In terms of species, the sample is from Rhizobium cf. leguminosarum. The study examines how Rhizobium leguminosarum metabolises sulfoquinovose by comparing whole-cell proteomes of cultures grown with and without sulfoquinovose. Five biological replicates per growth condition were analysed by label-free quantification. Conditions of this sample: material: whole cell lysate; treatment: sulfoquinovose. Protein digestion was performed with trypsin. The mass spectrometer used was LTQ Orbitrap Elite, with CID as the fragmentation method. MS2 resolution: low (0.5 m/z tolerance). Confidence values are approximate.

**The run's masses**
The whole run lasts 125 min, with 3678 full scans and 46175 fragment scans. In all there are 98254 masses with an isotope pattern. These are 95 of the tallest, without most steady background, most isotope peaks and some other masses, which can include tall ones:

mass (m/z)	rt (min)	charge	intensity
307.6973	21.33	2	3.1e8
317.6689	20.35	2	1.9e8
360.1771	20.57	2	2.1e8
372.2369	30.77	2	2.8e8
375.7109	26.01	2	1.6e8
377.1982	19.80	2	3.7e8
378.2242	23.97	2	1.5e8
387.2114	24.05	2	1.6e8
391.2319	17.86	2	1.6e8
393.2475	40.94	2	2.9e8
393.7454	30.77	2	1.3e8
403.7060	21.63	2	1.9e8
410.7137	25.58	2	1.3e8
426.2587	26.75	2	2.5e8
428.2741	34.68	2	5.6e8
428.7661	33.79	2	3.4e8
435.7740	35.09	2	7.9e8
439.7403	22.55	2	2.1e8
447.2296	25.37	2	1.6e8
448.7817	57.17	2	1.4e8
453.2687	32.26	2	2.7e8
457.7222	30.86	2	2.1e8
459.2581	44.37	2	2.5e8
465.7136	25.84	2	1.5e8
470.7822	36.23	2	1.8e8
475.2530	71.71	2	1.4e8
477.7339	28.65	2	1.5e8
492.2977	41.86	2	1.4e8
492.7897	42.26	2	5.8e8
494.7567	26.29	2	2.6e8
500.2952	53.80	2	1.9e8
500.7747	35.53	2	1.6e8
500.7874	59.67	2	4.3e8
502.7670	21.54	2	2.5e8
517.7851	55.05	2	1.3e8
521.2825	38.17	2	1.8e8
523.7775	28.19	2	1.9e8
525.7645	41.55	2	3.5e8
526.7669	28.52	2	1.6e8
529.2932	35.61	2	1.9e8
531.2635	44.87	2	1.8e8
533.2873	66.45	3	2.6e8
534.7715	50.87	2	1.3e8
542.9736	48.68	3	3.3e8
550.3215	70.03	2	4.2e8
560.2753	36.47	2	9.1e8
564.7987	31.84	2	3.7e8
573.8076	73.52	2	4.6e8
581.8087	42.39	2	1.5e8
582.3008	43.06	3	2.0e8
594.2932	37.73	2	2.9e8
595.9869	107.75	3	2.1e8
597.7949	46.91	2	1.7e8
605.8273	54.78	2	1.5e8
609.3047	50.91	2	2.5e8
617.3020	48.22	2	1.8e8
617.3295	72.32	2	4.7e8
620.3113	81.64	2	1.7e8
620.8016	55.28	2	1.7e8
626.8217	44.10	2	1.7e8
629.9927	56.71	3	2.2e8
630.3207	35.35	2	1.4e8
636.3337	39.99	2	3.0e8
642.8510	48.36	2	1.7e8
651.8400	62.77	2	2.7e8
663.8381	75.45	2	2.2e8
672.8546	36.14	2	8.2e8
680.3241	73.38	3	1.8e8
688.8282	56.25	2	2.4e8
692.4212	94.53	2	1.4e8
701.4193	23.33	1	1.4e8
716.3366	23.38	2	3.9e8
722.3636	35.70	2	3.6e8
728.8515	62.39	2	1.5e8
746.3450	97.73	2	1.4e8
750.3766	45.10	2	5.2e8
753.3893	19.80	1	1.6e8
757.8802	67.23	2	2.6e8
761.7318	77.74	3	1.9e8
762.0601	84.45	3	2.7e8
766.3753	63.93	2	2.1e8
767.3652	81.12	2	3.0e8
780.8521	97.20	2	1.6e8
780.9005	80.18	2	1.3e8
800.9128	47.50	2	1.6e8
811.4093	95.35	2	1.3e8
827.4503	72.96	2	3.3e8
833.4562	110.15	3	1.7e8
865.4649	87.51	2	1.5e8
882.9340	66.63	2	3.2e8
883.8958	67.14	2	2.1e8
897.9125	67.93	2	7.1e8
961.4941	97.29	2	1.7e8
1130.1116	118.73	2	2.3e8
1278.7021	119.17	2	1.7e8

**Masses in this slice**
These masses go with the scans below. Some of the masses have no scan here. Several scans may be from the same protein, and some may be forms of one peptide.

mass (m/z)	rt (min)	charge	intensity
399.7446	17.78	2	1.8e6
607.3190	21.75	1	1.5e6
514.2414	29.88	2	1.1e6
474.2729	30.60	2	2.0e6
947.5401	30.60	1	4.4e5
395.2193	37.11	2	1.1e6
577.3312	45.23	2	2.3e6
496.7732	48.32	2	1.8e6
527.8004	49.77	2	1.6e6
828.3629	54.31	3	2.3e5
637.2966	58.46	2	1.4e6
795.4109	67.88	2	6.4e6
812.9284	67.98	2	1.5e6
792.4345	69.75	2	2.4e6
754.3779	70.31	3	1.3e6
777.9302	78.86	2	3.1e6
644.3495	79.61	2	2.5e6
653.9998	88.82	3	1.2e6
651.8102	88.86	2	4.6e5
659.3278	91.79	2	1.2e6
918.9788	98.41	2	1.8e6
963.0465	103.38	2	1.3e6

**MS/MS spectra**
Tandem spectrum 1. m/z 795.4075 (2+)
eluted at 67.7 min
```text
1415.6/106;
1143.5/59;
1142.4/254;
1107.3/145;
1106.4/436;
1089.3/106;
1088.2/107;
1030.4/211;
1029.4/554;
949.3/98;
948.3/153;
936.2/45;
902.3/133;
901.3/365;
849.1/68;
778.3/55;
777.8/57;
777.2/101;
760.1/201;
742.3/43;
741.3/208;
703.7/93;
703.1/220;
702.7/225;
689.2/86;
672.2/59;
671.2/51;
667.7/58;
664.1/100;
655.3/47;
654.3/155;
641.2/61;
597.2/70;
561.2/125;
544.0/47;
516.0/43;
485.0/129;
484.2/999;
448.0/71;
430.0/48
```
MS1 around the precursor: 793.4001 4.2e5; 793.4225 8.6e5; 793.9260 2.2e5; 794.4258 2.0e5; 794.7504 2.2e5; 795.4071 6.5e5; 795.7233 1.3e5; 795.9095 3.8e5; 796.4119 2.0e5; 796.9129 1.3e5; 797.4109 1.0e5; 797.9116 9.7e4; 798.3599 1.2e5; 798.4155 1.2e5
Candidates, best first:
- FDGQIQC[Carbamidomethyl]SGLPLVR | 0.99
From: FAD-linked oxidase (A4U53_07520, A0A179BD77, Rhizobium leguminosarum)
Matched peaks: 430.0 (b4-H2O), 448.0 (b4), 484.2 (y4), 485.0 (y4 13C), 544.0 (b5-NH3), 561.2 (b5), 597.2 (y5), 654.3 (y6), 655.3 (y6 13C), 664.1 (y12 2+), 671.2 (b6-H2O), 672.2 (b6-NH3), 689.2 (b6), 741.3 (y7), 742.3 (y7 13C), 849.1 (b7), 901.3 (y8), 902.3 (y8 13C), 936.2 (b8), 1029.4 (y9), 1030.4 (y9 13C), 1088.2 (b10-H2O), 1106.4 (b10), 1107.3 (b10 13C), 1142.4 (y10), 1143.5 (y10 13C), 1415.6 (b13)

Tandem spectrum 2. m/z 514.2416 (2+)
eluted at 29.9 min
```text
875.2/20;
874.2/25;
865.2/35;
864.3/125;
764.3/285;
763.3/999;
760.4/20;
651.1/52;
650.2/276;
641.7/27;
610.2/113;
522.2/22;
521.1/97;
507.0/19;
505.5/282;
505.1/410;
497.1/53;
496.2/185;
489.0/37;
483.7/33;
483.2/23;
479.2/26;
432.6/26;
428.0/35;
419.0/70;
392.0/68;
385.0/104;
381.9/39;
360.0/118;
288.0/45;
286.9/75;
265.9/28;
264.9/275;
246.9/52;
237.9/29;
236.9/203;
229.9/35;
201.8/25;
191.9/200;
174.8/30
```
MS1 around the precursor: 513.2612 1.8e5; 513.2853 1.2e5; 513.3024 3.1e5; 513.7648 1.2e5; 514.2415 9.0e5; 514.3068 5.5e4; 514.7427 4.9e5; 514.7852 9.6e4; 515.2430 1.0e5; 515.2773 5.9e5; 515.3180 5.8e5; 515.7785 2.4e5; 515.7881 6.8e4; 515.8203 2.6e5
Candidates, best first:
- YTLEEGGMK | 0.99
From: FAD-linked oxidase (A4U53_07520, A0A179BD77, Rhizobium leguminosarum)
Matched peaks: 236.9 (a2), 264.9 (b2), 360.0 (b3-H2O), 392.0 (y4), 432.6 (y8 2+), 479.2 (a4), 505.1 (prec-H2O 2+), 507.0 (b4), 521.1 (y5), 522.2 (y5 13C), 650.2 (y6), 651.1 (y6 13C), 763.3 (y7), 764.3 (y7 13C), 864.3 (y8), 865.2 (y8 13C)

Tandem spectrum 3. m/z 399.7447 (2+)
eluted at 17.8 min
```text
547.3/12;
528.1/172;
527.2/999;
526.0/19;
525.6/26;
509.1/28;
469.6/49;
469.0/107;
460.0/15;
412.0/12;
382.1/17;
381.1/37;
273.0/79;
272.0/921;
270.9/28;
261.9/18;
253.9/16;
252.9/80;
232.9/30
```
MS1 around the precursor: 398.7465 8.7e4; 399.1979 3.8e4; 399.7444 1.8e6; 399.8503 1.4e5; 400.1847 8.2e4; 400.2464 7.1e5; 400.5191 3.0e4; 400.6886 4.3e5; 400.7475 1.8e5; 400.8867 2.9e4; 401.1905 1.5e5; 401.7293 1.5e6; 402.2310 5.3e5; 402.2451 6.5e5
Candidates, best first: no reliable match

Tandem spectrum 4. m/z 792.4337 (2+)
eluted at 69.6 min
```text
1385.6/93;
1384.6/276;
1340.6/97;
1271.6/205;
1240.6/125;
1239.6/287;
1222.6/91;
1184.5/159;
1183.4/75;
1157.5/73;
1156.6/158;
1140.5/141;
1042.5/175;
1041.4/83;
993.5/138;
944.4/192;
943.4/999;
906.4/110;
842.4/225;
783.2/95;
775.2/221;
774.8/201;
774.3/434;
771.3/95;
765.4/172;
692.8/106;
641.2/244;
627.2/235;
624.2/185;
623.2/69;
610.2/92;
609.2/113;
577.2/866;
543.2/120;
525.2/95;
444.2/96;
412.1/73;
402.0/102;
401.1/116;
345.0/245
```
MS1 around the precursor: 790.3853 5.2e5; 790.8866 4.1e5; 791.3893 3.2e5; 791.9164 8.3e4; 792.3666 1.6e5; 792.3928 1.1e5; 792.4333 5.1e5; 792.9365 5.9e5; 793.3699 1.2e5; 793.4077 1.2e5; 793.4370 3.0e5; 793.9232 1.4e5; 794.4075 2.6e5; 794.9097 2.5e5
Candidates, best first:
- AQLDNVTADLVVTPK | 0.50
- AQLDNVTADIVVTPK | 0.50
These differ only by I and L, which have the same mass.
From: FAD-linked oxidase (A4U53_07520, A0A179BD77, Rhizobium leguminosarum)
Matched peaks, assuming the first: 345.0 (y3), 444.2 (y4), 525.2 (b5-NH3), 543.2 (y5), 623.2 (b6-H2O), 624.2 (b6-NH3), 641.2 (b6), 692.8 (y13 2+), 771.3 (y7), 783.2 (prec-H2O 2+), 842.4 (y8), 943.4 (y9), 944.4 (y9 13C), 1041.4 (b10), 1042.5 (y10), 1140.5 (b11), 1156.6 (y11), 1157.5 (y11 13C), 1222.6 (b12-NH3), 1239.6 (b12), 1240.6 (b12 13C), 1271.6 (y12), 1340.6 (b13), 1384.6 (y13), 1385.6 (y13 13C)

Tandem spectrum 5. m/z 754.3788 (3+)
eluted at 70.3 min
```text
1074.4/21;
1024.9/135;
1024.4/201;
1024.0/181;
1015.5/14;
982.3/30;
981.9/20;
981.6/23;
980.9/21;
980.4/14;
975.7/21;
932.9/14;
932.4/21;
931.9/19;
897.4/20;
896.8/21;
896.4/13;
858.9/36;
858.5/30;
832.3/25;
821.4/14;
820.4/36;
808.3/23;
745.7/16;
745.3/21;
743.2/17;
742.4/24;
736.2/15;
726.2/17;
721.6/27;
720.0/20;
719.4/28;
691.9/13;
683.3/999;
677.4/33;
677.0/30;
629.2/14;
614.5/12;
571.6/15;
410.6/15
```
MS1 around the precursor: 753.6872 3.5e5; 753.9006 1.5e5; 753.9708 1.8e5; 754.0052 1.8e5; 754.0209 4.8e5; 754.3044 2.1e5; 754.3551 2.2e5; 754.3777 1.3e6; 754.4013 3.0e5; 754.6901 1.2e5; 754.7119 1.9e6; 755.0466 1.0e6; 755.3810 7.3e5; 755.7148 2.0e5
Candidates, best first:
- VDPSFTYLQVQYPGPDHVAK | 0.90
From: FAD-linked oxidase (A4U53_07520, A0A179BD77, Rhizobium leguminosarum)
Matched peaks: 683.3 (y18 3+), 820.4 (y8), 821.4 (y8 13C), 858.5 (y15 2+), 975.7 (y17 2+), 1024.4 (y18 2+)

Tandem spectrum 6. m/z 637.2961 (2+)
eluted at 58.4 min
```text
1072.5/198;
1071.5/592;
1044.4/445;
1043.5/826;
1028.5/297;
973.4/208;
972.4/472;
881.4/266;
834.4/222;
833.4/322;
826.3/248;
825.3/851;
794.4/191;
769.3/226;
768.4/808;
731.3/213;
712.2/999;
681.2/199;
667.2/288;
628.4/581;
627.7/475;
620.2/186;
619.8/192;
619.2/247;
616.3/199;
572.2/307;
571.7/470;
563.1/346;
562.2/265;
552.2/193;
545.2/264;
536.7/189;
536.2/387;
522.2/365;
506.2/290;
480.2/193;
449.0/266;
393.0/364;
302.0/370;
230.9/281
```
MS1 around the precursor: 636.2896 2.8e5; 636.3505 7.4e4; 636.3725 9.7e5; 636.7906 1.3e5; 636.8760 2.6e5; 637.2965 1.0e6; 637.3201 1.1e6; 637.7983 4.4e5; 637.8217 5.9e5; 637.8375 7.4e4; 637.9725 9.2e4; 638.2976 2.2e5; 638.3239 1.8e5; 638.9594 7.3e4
Candidates, best first:
- TEAFIC[Carbamidomethyl]DYVR | 0.90
From: Beta-ketoadipyl-CoA thiolase (pcaF, A0A7Y2W7L6, Rhizobium laguerreae)
Matched peaks: 302.0 (b3), 449.0 (b4), 522.2 (y8 2+), 552.2 (y4), 562.2 (b5), 628.4 (prec-H2O 2+), 712.2 (y5), 825.3 (y6), 826.3 (y6 13C), 972.4 (y7), 973.4 (y7 13C), 1043.5 (y8), 1044.4 (y8 13C)

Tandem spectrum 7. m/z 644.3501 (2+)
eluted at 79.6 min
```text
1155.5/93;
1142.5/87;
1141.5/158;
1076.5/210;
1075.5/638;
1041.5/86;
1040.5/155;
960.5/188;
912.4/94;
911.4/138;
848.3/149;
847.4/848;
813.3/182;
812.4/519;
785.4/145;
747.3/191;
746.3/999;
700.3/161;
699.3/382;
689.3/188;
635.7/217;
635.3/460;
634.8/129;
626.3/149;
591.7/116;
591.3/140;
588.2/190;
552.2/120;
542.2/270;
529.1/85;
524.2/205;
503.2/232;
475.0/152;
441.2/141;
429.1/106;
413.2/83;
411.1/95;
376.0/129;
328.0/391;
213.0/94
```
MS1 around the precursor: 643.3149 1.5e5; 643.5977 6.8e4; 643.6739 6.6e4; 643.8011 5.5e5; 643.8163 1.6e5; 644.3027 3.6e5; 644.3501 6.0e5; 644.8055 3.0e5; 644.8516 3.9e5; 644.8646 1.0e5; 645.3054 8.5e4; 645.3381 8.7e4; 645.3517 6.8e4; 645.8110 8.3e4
Candidates, best first:
- VLDLTGWDLQK | 0.99
From: FAD-linked oxidase (A4U53_07520, A0A179BD77, Rhizobium leguminosarum)
Matched peaks: 213.0 (b2), 328.0 (b3), 413.2 (a4), 441.2 (b4), 503.2 (y4), 524.2 (b5-H2O), 542.2 (b5), 635.3 (prec-H2O 2+), 689.3 (y5), 746.3 (y6), 747.3 (y6 13C), 785.4 (b7), 847.4 (y7), 848.3 (y7 13C), 960.5 (y8), 1075.5 (y9), 1076.5 (y9 13C), 1141.5 (b10), 1142.5 (b10 13C)

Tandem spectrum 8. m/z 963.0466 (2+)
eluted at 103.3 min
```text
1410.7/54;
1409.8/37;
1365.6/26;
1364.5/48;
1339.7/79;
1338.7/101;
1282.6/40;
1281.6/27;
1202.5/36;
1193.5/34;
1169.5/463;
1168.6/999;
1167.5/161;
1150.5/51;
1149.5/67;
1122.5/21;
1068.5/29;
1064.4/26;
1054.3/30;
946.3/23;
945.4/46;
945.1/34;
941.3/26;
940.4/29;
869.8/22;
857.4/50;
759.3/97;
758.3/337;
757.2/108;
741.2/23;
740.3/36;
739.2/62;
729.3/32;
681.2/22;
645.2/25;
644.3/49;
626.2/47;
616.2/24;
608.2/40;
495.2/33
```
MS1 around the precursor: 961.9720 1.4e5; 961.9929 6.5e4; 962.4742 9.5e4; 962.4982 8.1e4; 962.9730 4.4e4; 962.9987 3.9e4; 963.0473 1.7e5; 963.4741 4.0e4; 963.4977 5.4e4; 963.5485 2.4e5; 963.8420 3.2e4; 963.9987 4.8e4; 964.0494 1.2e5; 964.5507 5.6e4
Candidates, best first:
- MSALLAGLPITVPGTTINR | 0.90
From: Beta-ketoadipyl-CoA thiolase (pcaF, A0A7Y2W7L6, Rhizobium laguerreae)
Matched peaks: 616.2 (a7), 626.2 (b7-H2O), 729.3 (a8), 757.2 (b8), 758.3 (y7), 759.3 (y7 13C), 857.4 (y8), 940.4 (y9-H2O), 1068.5 (b11), 1149.5 (b12-H2O), 1167.5 (b12), 1168.6 (y11), 1169.5 (y11 13C), 1281.6 (y12), 1338.7 (y13), 1339.7 (y13 13C), 1409.8 (y14)

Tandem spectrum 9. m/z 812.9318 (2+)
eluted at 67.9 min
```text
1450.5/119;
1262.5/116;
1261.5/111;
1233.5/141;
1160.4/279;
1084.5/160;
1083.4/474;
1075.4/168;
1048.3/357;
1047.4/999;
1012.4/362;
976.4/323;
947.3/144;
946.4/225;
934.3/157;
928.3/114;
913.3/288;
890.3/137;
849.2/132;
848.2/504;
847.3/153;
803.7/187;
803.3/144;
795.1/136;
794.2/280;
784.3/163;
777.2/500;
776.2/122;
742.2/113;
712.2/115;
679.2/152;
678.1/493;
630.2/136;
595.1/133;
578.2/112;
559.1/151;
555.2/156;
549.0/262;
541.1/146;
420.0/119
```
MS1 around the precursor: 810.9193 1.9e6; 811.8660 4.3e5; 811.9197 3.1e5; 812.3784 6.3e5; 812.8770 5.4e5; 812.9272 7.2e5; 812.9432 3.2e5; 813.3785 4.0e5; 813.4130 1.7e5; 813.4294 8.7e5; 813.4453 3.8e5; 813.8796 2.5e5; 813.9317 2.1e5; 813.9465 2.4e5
Candidates, best first:
- ELEGIAVEDNPALVR | 0.55
- EIEGIAVEDNPALVR | 0.25
- something else | 0.20
These differ only by I and L, which have the same mass.
From: FAD-linked oxidase (A4U53_07520, A0A179BD77, Rhizobium leguminosarum)
Matched peaks, assuming the first: 555.2 (y5), 595.1 (b6-H2O), 712.2 (b7), 784.3 (y7), 803.7 (prec-H2O 2+), 913.3 (y8), 928.3 (a9), 1012.4 (y9), 1083.4 (y10), 1084.5 (y10 13C), 1450.5 (b14)

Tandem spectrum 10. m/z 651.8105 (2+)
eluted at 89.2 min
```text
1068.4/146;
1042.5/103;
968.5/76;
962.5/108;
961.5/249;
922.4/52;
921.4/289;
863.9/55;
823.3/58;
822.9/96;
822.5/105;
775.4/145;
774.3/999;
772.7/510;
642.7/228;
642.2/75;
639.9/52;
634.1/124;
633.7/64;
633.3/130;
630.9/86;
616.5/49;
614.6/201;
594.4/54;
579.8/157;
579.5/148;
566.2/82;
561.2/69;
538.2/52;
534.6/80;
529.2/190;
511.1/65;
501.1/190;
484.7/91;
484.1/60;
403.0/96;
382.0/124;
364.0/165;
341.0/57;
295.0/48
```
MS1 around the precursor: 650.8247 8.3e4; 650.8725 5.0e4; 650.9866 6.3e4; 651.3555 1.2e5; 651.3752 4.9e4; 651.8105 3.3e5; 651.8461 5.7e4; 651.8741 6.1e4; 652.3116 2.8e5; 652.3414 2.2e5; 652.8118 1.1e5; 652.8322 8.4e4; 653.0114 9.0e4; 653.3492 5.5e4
Candidates, best first: no confident match

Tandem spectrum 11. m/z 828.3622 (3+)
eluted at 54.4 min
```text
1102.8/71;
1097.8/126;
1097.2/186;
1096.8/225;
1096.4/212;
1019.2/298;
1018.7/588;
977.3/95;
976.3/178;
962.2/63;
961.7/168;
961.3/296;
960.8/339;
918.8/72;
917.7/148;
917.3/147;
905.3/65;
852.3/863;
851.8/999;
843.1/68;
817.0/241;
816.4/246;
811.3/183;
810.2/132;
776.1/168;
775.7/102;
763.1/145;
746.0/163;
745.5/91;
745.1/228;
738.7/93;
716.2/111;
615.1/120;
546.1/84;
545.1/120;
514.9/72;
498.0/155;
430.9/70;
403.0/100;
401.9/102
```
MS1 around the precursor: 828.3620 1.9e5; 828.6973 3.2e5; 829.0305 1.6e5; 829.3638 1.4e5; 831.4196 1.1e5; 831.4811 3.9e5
Candidates, best first:
- QYGVDSMPETGENVAEDYHVSR | 0.90
From: Beta-ketoadipyl-CoA thiolase (pcaF, A0A7Y2W7L6, Rhizobium laguerreae)
Matched peaks: 430.9 (b4-NH3), 498.0 (y4), 545.1 (b5-H2O), 738.7 (y13 2+), 745.1 (b14-H2O 2+), 763.1 (b7-H2O), 776.1 (y6), 851.8 (y15 2+), 905.3 (y7), 917.7 (y16 2+), 960.8 (y17 2+), 976.3 (y8), 977.3 (y8 13C), 1018.7 (y18 2+), 1096.8 (y20 2+)

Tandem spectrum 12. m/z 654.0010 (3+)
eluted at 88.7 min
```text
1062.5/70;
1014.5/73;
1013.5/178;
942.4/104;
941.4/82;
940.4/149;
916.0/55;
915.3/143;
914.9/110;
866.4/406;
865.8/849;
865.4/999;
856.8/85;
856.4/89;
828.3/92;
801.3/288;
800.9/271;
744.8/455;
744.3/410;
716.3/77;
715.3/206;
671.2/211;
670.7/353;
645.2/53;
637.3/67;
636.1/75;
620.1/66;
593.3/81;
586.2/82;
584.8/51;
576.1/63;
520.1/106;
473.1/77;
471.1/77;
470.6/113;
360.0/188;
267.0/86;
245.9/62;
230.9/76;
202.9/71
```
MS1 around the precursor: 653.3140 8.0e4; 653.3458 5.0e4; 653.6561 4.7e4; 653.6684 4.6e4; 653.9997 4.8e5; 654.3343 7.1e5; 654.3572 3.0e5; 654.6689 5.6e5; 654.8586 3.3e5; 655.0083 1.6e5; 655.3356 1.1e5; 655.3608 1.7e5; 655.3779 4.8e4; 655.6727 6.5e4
Candidates, best first:
- MVEIFGDEVPGHLEFIK | 0.99
From: a variant or close relative of FAD-linked oxidase (A4U53_07520, A0A179BD77, Rhizobium leguminosarum)
Matched peaks: 360.0 (b3), 470.6 (y8 2+), 473.1 (b4), 520.1 (y9 2+), 584.8 (y10 2+), 670.7 (y12 2+), 744.8 (y13 2+), 801.3 (y14 2+), 856.4 (y15-H2O 2+), 865.4 (y15 2+), 915.3 (y16 2+), 940.4 (y8), 941.4 (y8 13C)

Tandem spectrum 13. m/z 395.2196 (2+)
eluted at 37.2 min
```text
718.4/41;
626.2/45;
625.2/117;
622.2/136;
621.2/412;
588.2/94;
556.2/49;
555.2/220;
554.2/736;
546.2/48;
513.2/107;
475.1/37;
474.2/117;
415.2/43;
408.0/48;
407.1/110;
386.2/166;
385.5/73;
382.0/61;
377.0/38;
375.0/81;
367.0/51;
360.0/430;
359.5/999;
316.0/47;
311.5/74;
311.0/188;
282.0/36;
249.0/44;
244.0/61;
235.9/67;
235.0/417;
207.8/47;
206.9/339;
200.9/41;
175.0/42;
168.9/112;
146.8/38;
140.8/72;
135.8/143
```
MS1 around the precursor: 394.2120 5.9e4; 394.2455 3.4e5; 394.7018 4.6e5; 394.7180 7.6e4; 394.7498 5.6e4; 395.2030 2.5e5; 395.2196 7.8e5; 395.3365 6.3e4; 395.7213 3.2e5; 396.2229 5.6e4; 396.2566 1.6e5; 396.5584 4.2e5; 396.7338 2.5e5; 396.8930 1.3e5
Candidates, best first:
- APFVMPK | 0.99
From: Beta-ketoadipyl-CoA thiolase (pcaF, A0A7Y2W7L6, Rhizobium laguerreae)
Matched peaks: 168.9 (b2), 244.0 (y2), 311.0 (y5 2+), 316.0 (b3), 359.5 (y6 2+), 375.0 (y3), 386.2 (prec-H2O 2+), 415.2 (b4), 474.2 (y4), 475.1 (y4 13C), 546.2 (b5), 621.2 (y5), 622.2 (y5 13C), 625.2 (b6-H2O), 626.2 (b6-H2O 13C), 718.4 (y6)

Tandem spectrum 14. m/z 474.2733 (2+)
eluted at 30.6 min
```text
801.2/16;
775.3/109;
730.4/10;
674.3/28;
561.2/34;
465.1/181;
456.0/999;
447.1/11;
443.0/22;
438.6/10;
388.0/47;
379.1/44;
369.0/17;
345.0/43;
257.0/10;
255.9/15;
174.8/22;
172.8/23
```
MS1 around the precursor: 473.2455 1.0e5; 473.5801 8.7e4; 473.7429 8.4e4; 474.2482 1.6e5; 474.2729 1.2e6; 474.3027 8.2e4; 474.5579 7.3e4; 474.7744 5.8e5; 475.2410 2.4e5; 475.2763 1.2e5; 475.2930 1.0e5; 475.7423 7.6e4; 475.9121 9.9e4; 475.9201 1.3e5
Candidates, best first:
- ATTIETLAK | 0.99
From: Beta-ketoadipyl-CoA thiolase (pcaF, A0A7Y2W7L6, Rhizobium laguerreae)
Matched peaks: 172.8 (b2), 379.1 (y7-H2O 2+), 388.0 (y7 2+), 465.1 (prec-H2O 2+), 561.2 (y5), 674.3 (y6), 775.3 (y7), 801.2 (b8)

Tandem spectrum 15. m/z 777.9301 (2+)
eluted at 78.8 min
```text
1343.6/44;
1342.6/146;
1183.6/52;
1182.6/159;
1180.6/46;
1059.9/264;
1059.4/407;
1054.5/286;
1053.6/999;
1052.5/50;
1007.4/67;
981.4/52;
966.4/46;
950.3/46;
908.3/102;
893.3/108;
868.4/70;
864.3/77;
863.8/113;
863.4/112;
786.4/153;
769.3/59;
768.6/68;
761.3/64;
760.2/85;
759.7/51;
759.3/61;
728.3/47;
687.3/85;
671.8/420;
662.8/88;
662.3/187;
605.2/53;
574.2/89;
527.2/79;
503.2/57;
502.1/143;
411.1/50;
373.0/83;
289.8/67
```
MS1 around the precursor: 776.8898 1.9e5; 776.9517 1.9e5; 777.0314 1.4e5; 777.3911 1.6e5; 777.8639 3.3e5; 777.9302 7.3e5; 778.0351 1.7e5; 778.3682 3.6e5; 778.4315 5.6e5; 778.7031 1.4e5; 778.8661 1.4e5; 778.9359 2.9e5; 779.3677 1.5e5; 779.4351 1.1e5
Candidates, best first:
- VIC[Carbamidomethyl]EPGIVLAQLDK | 0.50
- VIC[Carbamidomethyl]EPGIVIAQLDK | 0.50
These differ only by I and L, which have the same mass.
From: FAD-linked oxidase (A4U53_07520, A0A179BD77, Rhizobium leguminosarum)
Matched peaks, assuming the first: 373.0 (b3), 502.1 (b4), 503.2 (y4), 527.2 (y10 2+), 574.2 (y5), 662.8 (y12-H2O 2+), 671.8 (y12 2+), 687.3 (y6), 728.3 (y13 2+), 769.3 (b7), 786.4 (y7), 868.4 (b8), 981.4 (b9), 1052.5 (b10), 1053.6 (y10), 1054.5 (y10 13C), 1180.6 (b11), 1182.6 (y11), 1183.6 (y11 13C), 1342.6 (y12), 1343.6 (y12 13C)

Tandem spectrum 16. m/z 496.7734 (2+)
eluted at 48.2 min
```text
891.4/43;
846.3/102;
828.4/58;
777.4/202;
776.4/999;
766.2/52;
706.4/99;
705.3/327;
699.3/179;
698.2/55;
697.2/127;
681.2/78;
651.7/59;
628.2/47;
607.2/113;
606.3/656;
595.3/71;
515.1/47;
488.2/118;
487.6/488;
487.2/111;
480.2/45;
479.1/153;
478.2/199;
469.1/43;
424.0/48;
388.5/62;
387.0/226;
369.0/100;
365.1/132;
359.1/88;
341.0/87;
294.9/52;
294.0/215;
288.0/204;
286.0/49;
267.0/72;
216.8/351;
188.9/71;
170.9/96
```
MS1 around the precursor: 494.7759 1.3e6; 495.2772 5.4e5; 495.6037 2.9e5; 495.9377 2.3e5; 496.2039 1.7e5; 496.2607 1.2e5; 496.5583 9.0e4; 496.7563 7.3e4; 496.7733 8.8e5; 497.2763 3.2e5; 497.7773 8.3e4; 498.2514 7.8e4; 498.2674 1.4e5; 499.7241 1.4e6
Candidates, best first:
- TDAVQLAFK | 0.99
From: FAD-linked oxidase (A4U53_07520, A0A179BD77, Rhizobium leguminosarum)
Matched peaks: 188.9 (a2), 216.8 (b2), 288.0 (b3), 294.0 (y2), 359.1 (a4), 365.1 (y3), 369.0 (b4-H2O), 387.0 (b4), 478.2 (y4), 487.6 (prec-H2O 2+), 515.1 (b5), 606.3 (y5), 607.2 (y5 13C), 628.2 (b6), 681.2 (b7-H2O), 699.3 (b7), 705.3 (y6), 706.4 (y6 13C), 776.4 (y7), 777.4 (y7 13C), 828.4 (b8-H2O), 846.3 (b8), 891.4 (y8)

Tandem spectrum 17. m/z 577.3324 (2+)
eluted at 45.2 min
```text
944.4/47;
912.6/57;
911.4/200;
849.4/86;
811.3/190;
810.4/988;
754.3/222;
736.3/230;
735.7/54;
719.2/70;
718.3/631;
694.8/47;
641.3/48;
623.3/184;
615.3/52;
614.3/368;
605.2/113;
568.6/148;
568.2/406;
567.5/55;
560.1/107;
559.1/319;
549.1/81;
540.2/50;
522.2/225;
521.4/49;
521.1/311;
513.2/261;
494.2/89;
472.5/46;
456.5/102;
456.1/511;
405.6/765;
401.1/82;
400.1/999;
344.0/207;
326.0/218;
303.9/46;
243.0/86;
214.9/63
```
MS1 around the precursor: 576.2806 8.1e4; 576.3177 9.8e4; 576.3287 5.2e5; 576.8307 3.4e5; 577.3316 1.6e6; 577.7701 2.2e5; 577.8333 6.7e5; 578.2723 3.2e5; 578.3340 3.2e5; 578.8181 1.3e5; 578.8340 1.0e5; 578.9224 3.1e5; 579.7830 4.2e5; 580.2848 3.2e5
Candidates, best first:
- EITPVTIPQR | 0.99
From: Beta-ketoadipyl-CoA thiolase (pcaF, A0A7Y2W7L6, Rhizobium laguerreae)
Matched peaks: 243.0 (b2), 326.0 (b3-H2O), 344.0 (b3), 400.1 (y3), 401.1 (y3 13C), 405.6 (y7 2+), 456.1 (y8 2+), 513.2 (y4), 540.2 (b5), 568.2 (prec-H2O 2+), 614.3 (y5), 615.3 (y5 13C), 623.3 (b6-H2O), 641.3 (b6), 736.3 (b7-H2O), 754.3 (b7), 810.4 (y7), 811.3 (y7 13C), 911.4 (y8), 912.6 (y8 13C)

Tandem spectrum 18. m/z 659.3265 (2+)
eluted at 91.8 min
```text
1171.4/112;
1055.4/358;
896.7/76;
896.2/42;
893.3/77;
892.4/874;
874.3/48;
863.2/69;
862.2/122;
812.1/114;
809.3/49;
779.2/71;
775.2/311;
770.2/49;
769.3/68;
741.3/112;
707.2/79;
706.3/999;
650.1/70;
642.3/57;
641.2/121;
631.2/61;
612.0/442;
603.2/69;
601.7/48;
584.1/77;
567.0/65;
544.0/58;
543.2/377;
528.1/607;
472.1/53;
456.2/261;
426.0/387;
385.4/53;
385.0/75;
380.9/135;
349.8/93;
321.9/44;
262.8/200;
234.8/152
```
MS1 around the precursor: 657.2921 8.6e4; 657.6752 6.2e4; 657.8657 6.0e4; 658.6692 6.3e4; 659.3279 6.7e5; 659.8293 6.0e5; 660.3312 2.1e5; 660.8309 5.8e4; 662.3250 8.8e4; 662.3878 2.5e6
Candidates, best first:
- DFYWYSPVLK | 0.99
From: FAD-linked oxidase (A4U53_07520, A0A179BD77, Rhizobium leguminosarum)
Matched peaks: 234.8 (a2), 262.8 (b2), 426.0 (b3), 456.2 (y4), 528.1 (y8 2+), 543.2 (y5), 544.0 (y5 13C), 584.1 (a4), 601.7 (y9 2+), 612.0 (b4), 650.1 (prec-H2O 2+), 706.3 (y6), 707.2 (y6 13C), 775.2 (b5), 862.2 (b6), 863.2 (b6 13C), 874.3 (y7-H2O), 892.4 (y7), 893.3 (y7 13C), 1055.4 (y8), 1171.4 (b9)

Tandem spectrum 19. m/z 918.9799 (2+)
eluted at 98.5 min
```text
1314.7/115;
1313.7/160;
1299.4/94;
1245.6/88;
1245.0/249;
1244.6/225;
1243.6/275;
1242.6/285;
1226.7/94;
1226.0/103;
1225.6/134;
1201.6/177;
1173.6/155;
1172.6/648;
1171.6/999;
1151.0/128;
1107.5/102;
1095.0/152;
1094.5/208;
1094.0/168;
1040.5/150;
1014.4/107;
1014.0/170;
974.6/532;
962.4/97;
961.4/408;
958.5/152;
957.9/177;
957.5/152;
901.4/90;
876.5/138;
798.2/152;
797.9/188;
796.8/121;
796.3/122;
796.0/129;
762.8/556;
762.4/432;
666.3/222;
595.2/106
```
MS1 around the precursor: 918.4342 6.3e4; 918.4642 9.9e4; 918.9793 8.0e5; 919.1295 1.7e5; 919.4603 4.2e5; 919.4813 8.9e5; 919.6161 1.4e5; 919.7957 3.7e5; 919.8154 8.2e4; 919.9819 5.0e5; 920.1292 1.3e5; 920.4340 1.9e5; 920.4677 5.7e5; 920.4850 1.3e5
Candidates, best first:
- EIAPIAAPIPYDYFTR | 0.90
From: FAD-linked oxidase (A4U53_07520, A0A179BD77, Rhizobium leguminosarum)
Matched peaks: 595.2 (b6), 666.3 (b7), 762.8 (y13 2+), 797.9 (y14 2+), 876.5 (b9), 961.4 (y7), 962.4 (y7 13C), 1171.6 (y9), 1172.6 (y9 13C), 1225.6 (y10-NH3), 1242.6 (y10), 1243.6 (y10 13C), 1313.7 (y11), 1314.7 (y11 13C)

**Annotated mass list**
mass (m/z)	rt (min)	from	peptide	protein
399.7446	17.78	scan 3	unknown	-
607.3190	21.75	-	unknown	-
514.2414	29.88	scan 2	YTLEEGGMK	FAD-linked oxidase (A0A179BD77)
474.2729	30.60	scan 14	ATTIETLAK	pcaF
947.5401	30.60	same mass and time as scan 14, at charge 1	ATTIETLAK	pcaF
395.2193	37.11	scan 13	APFVMPK	pcaF
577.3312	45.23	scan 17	EITPVTIPQR	pcaF
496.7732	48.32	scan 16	TDAVQLAFK	FAD-linked oxidase (A0A179BD77)
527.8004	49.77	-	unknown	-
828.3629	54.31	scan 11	QYGVDSMPETGENVAEDYHVSR	pcaF
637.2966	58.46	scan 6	TEAFIC[Carbamidomethyl]DYVR	pcaF
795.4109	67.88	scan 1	FDGQIQC[Carbamidomethyl]SGLPLVR	FAD-linked oxidase (A0A179BD77)
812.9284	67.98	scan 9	ELEGIAVEDNPALVR (I or L uncertain)	FAD-linked oxidase (A0A179BD77)
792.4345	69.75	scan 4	AQLDNVTADLVVTPK (I or L uncertain)	FAD-linked oxidase (A0A179BD77)
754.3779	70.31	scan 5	VDPSFTYLQVQYPGPDHVAK	FAD-linked oxidase (A0A179BD77)
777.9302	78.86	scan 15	VIC[Carbamidomethyl]EPGIVLAQLDK (I or L uncertain)	FAD-linked oxidase (A0A179BD77)
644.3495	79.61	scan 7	VLDLTGWDLQK	FAD-linked oxidase (A0A179BD77)
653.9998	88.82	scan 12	MVEIFGDEVPGHLEFIK	a variant or close relative of FAD-linked oxidase (A0A179BD77)
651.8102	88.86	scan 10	unknown	-
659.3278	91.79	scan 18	DFYWYSPVLK	FAD-linked oxidase (A0A179BD77)
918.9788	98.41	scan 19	EIAPIAAPIPYDYFTR	FAD-linked oxidase (A0A179BD77)
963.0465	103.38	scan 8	MSALLAGLPITVPGTTINR	pcaF

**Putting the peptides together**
- Scans 1, 2, 4, 5, 7, 9, 12, 15, 16, 18 and 19: 11 peptides of FAD-linked oxidase (A4U53_07520, A0A179BD77, Rhizobium leguminosarum) or of its close relatives.
- Scans 6, 8, 11, 13, 14 and 17: 6 peptides of Beta-ketoadipyl-CoA thiolase (pcaF, A0A7Y2W7L6, Rhizobium laguerreae). These scans cover residues 2-11, 70-88, 123-129, 157-178, 204-213 and 228-236 of its 401 residues.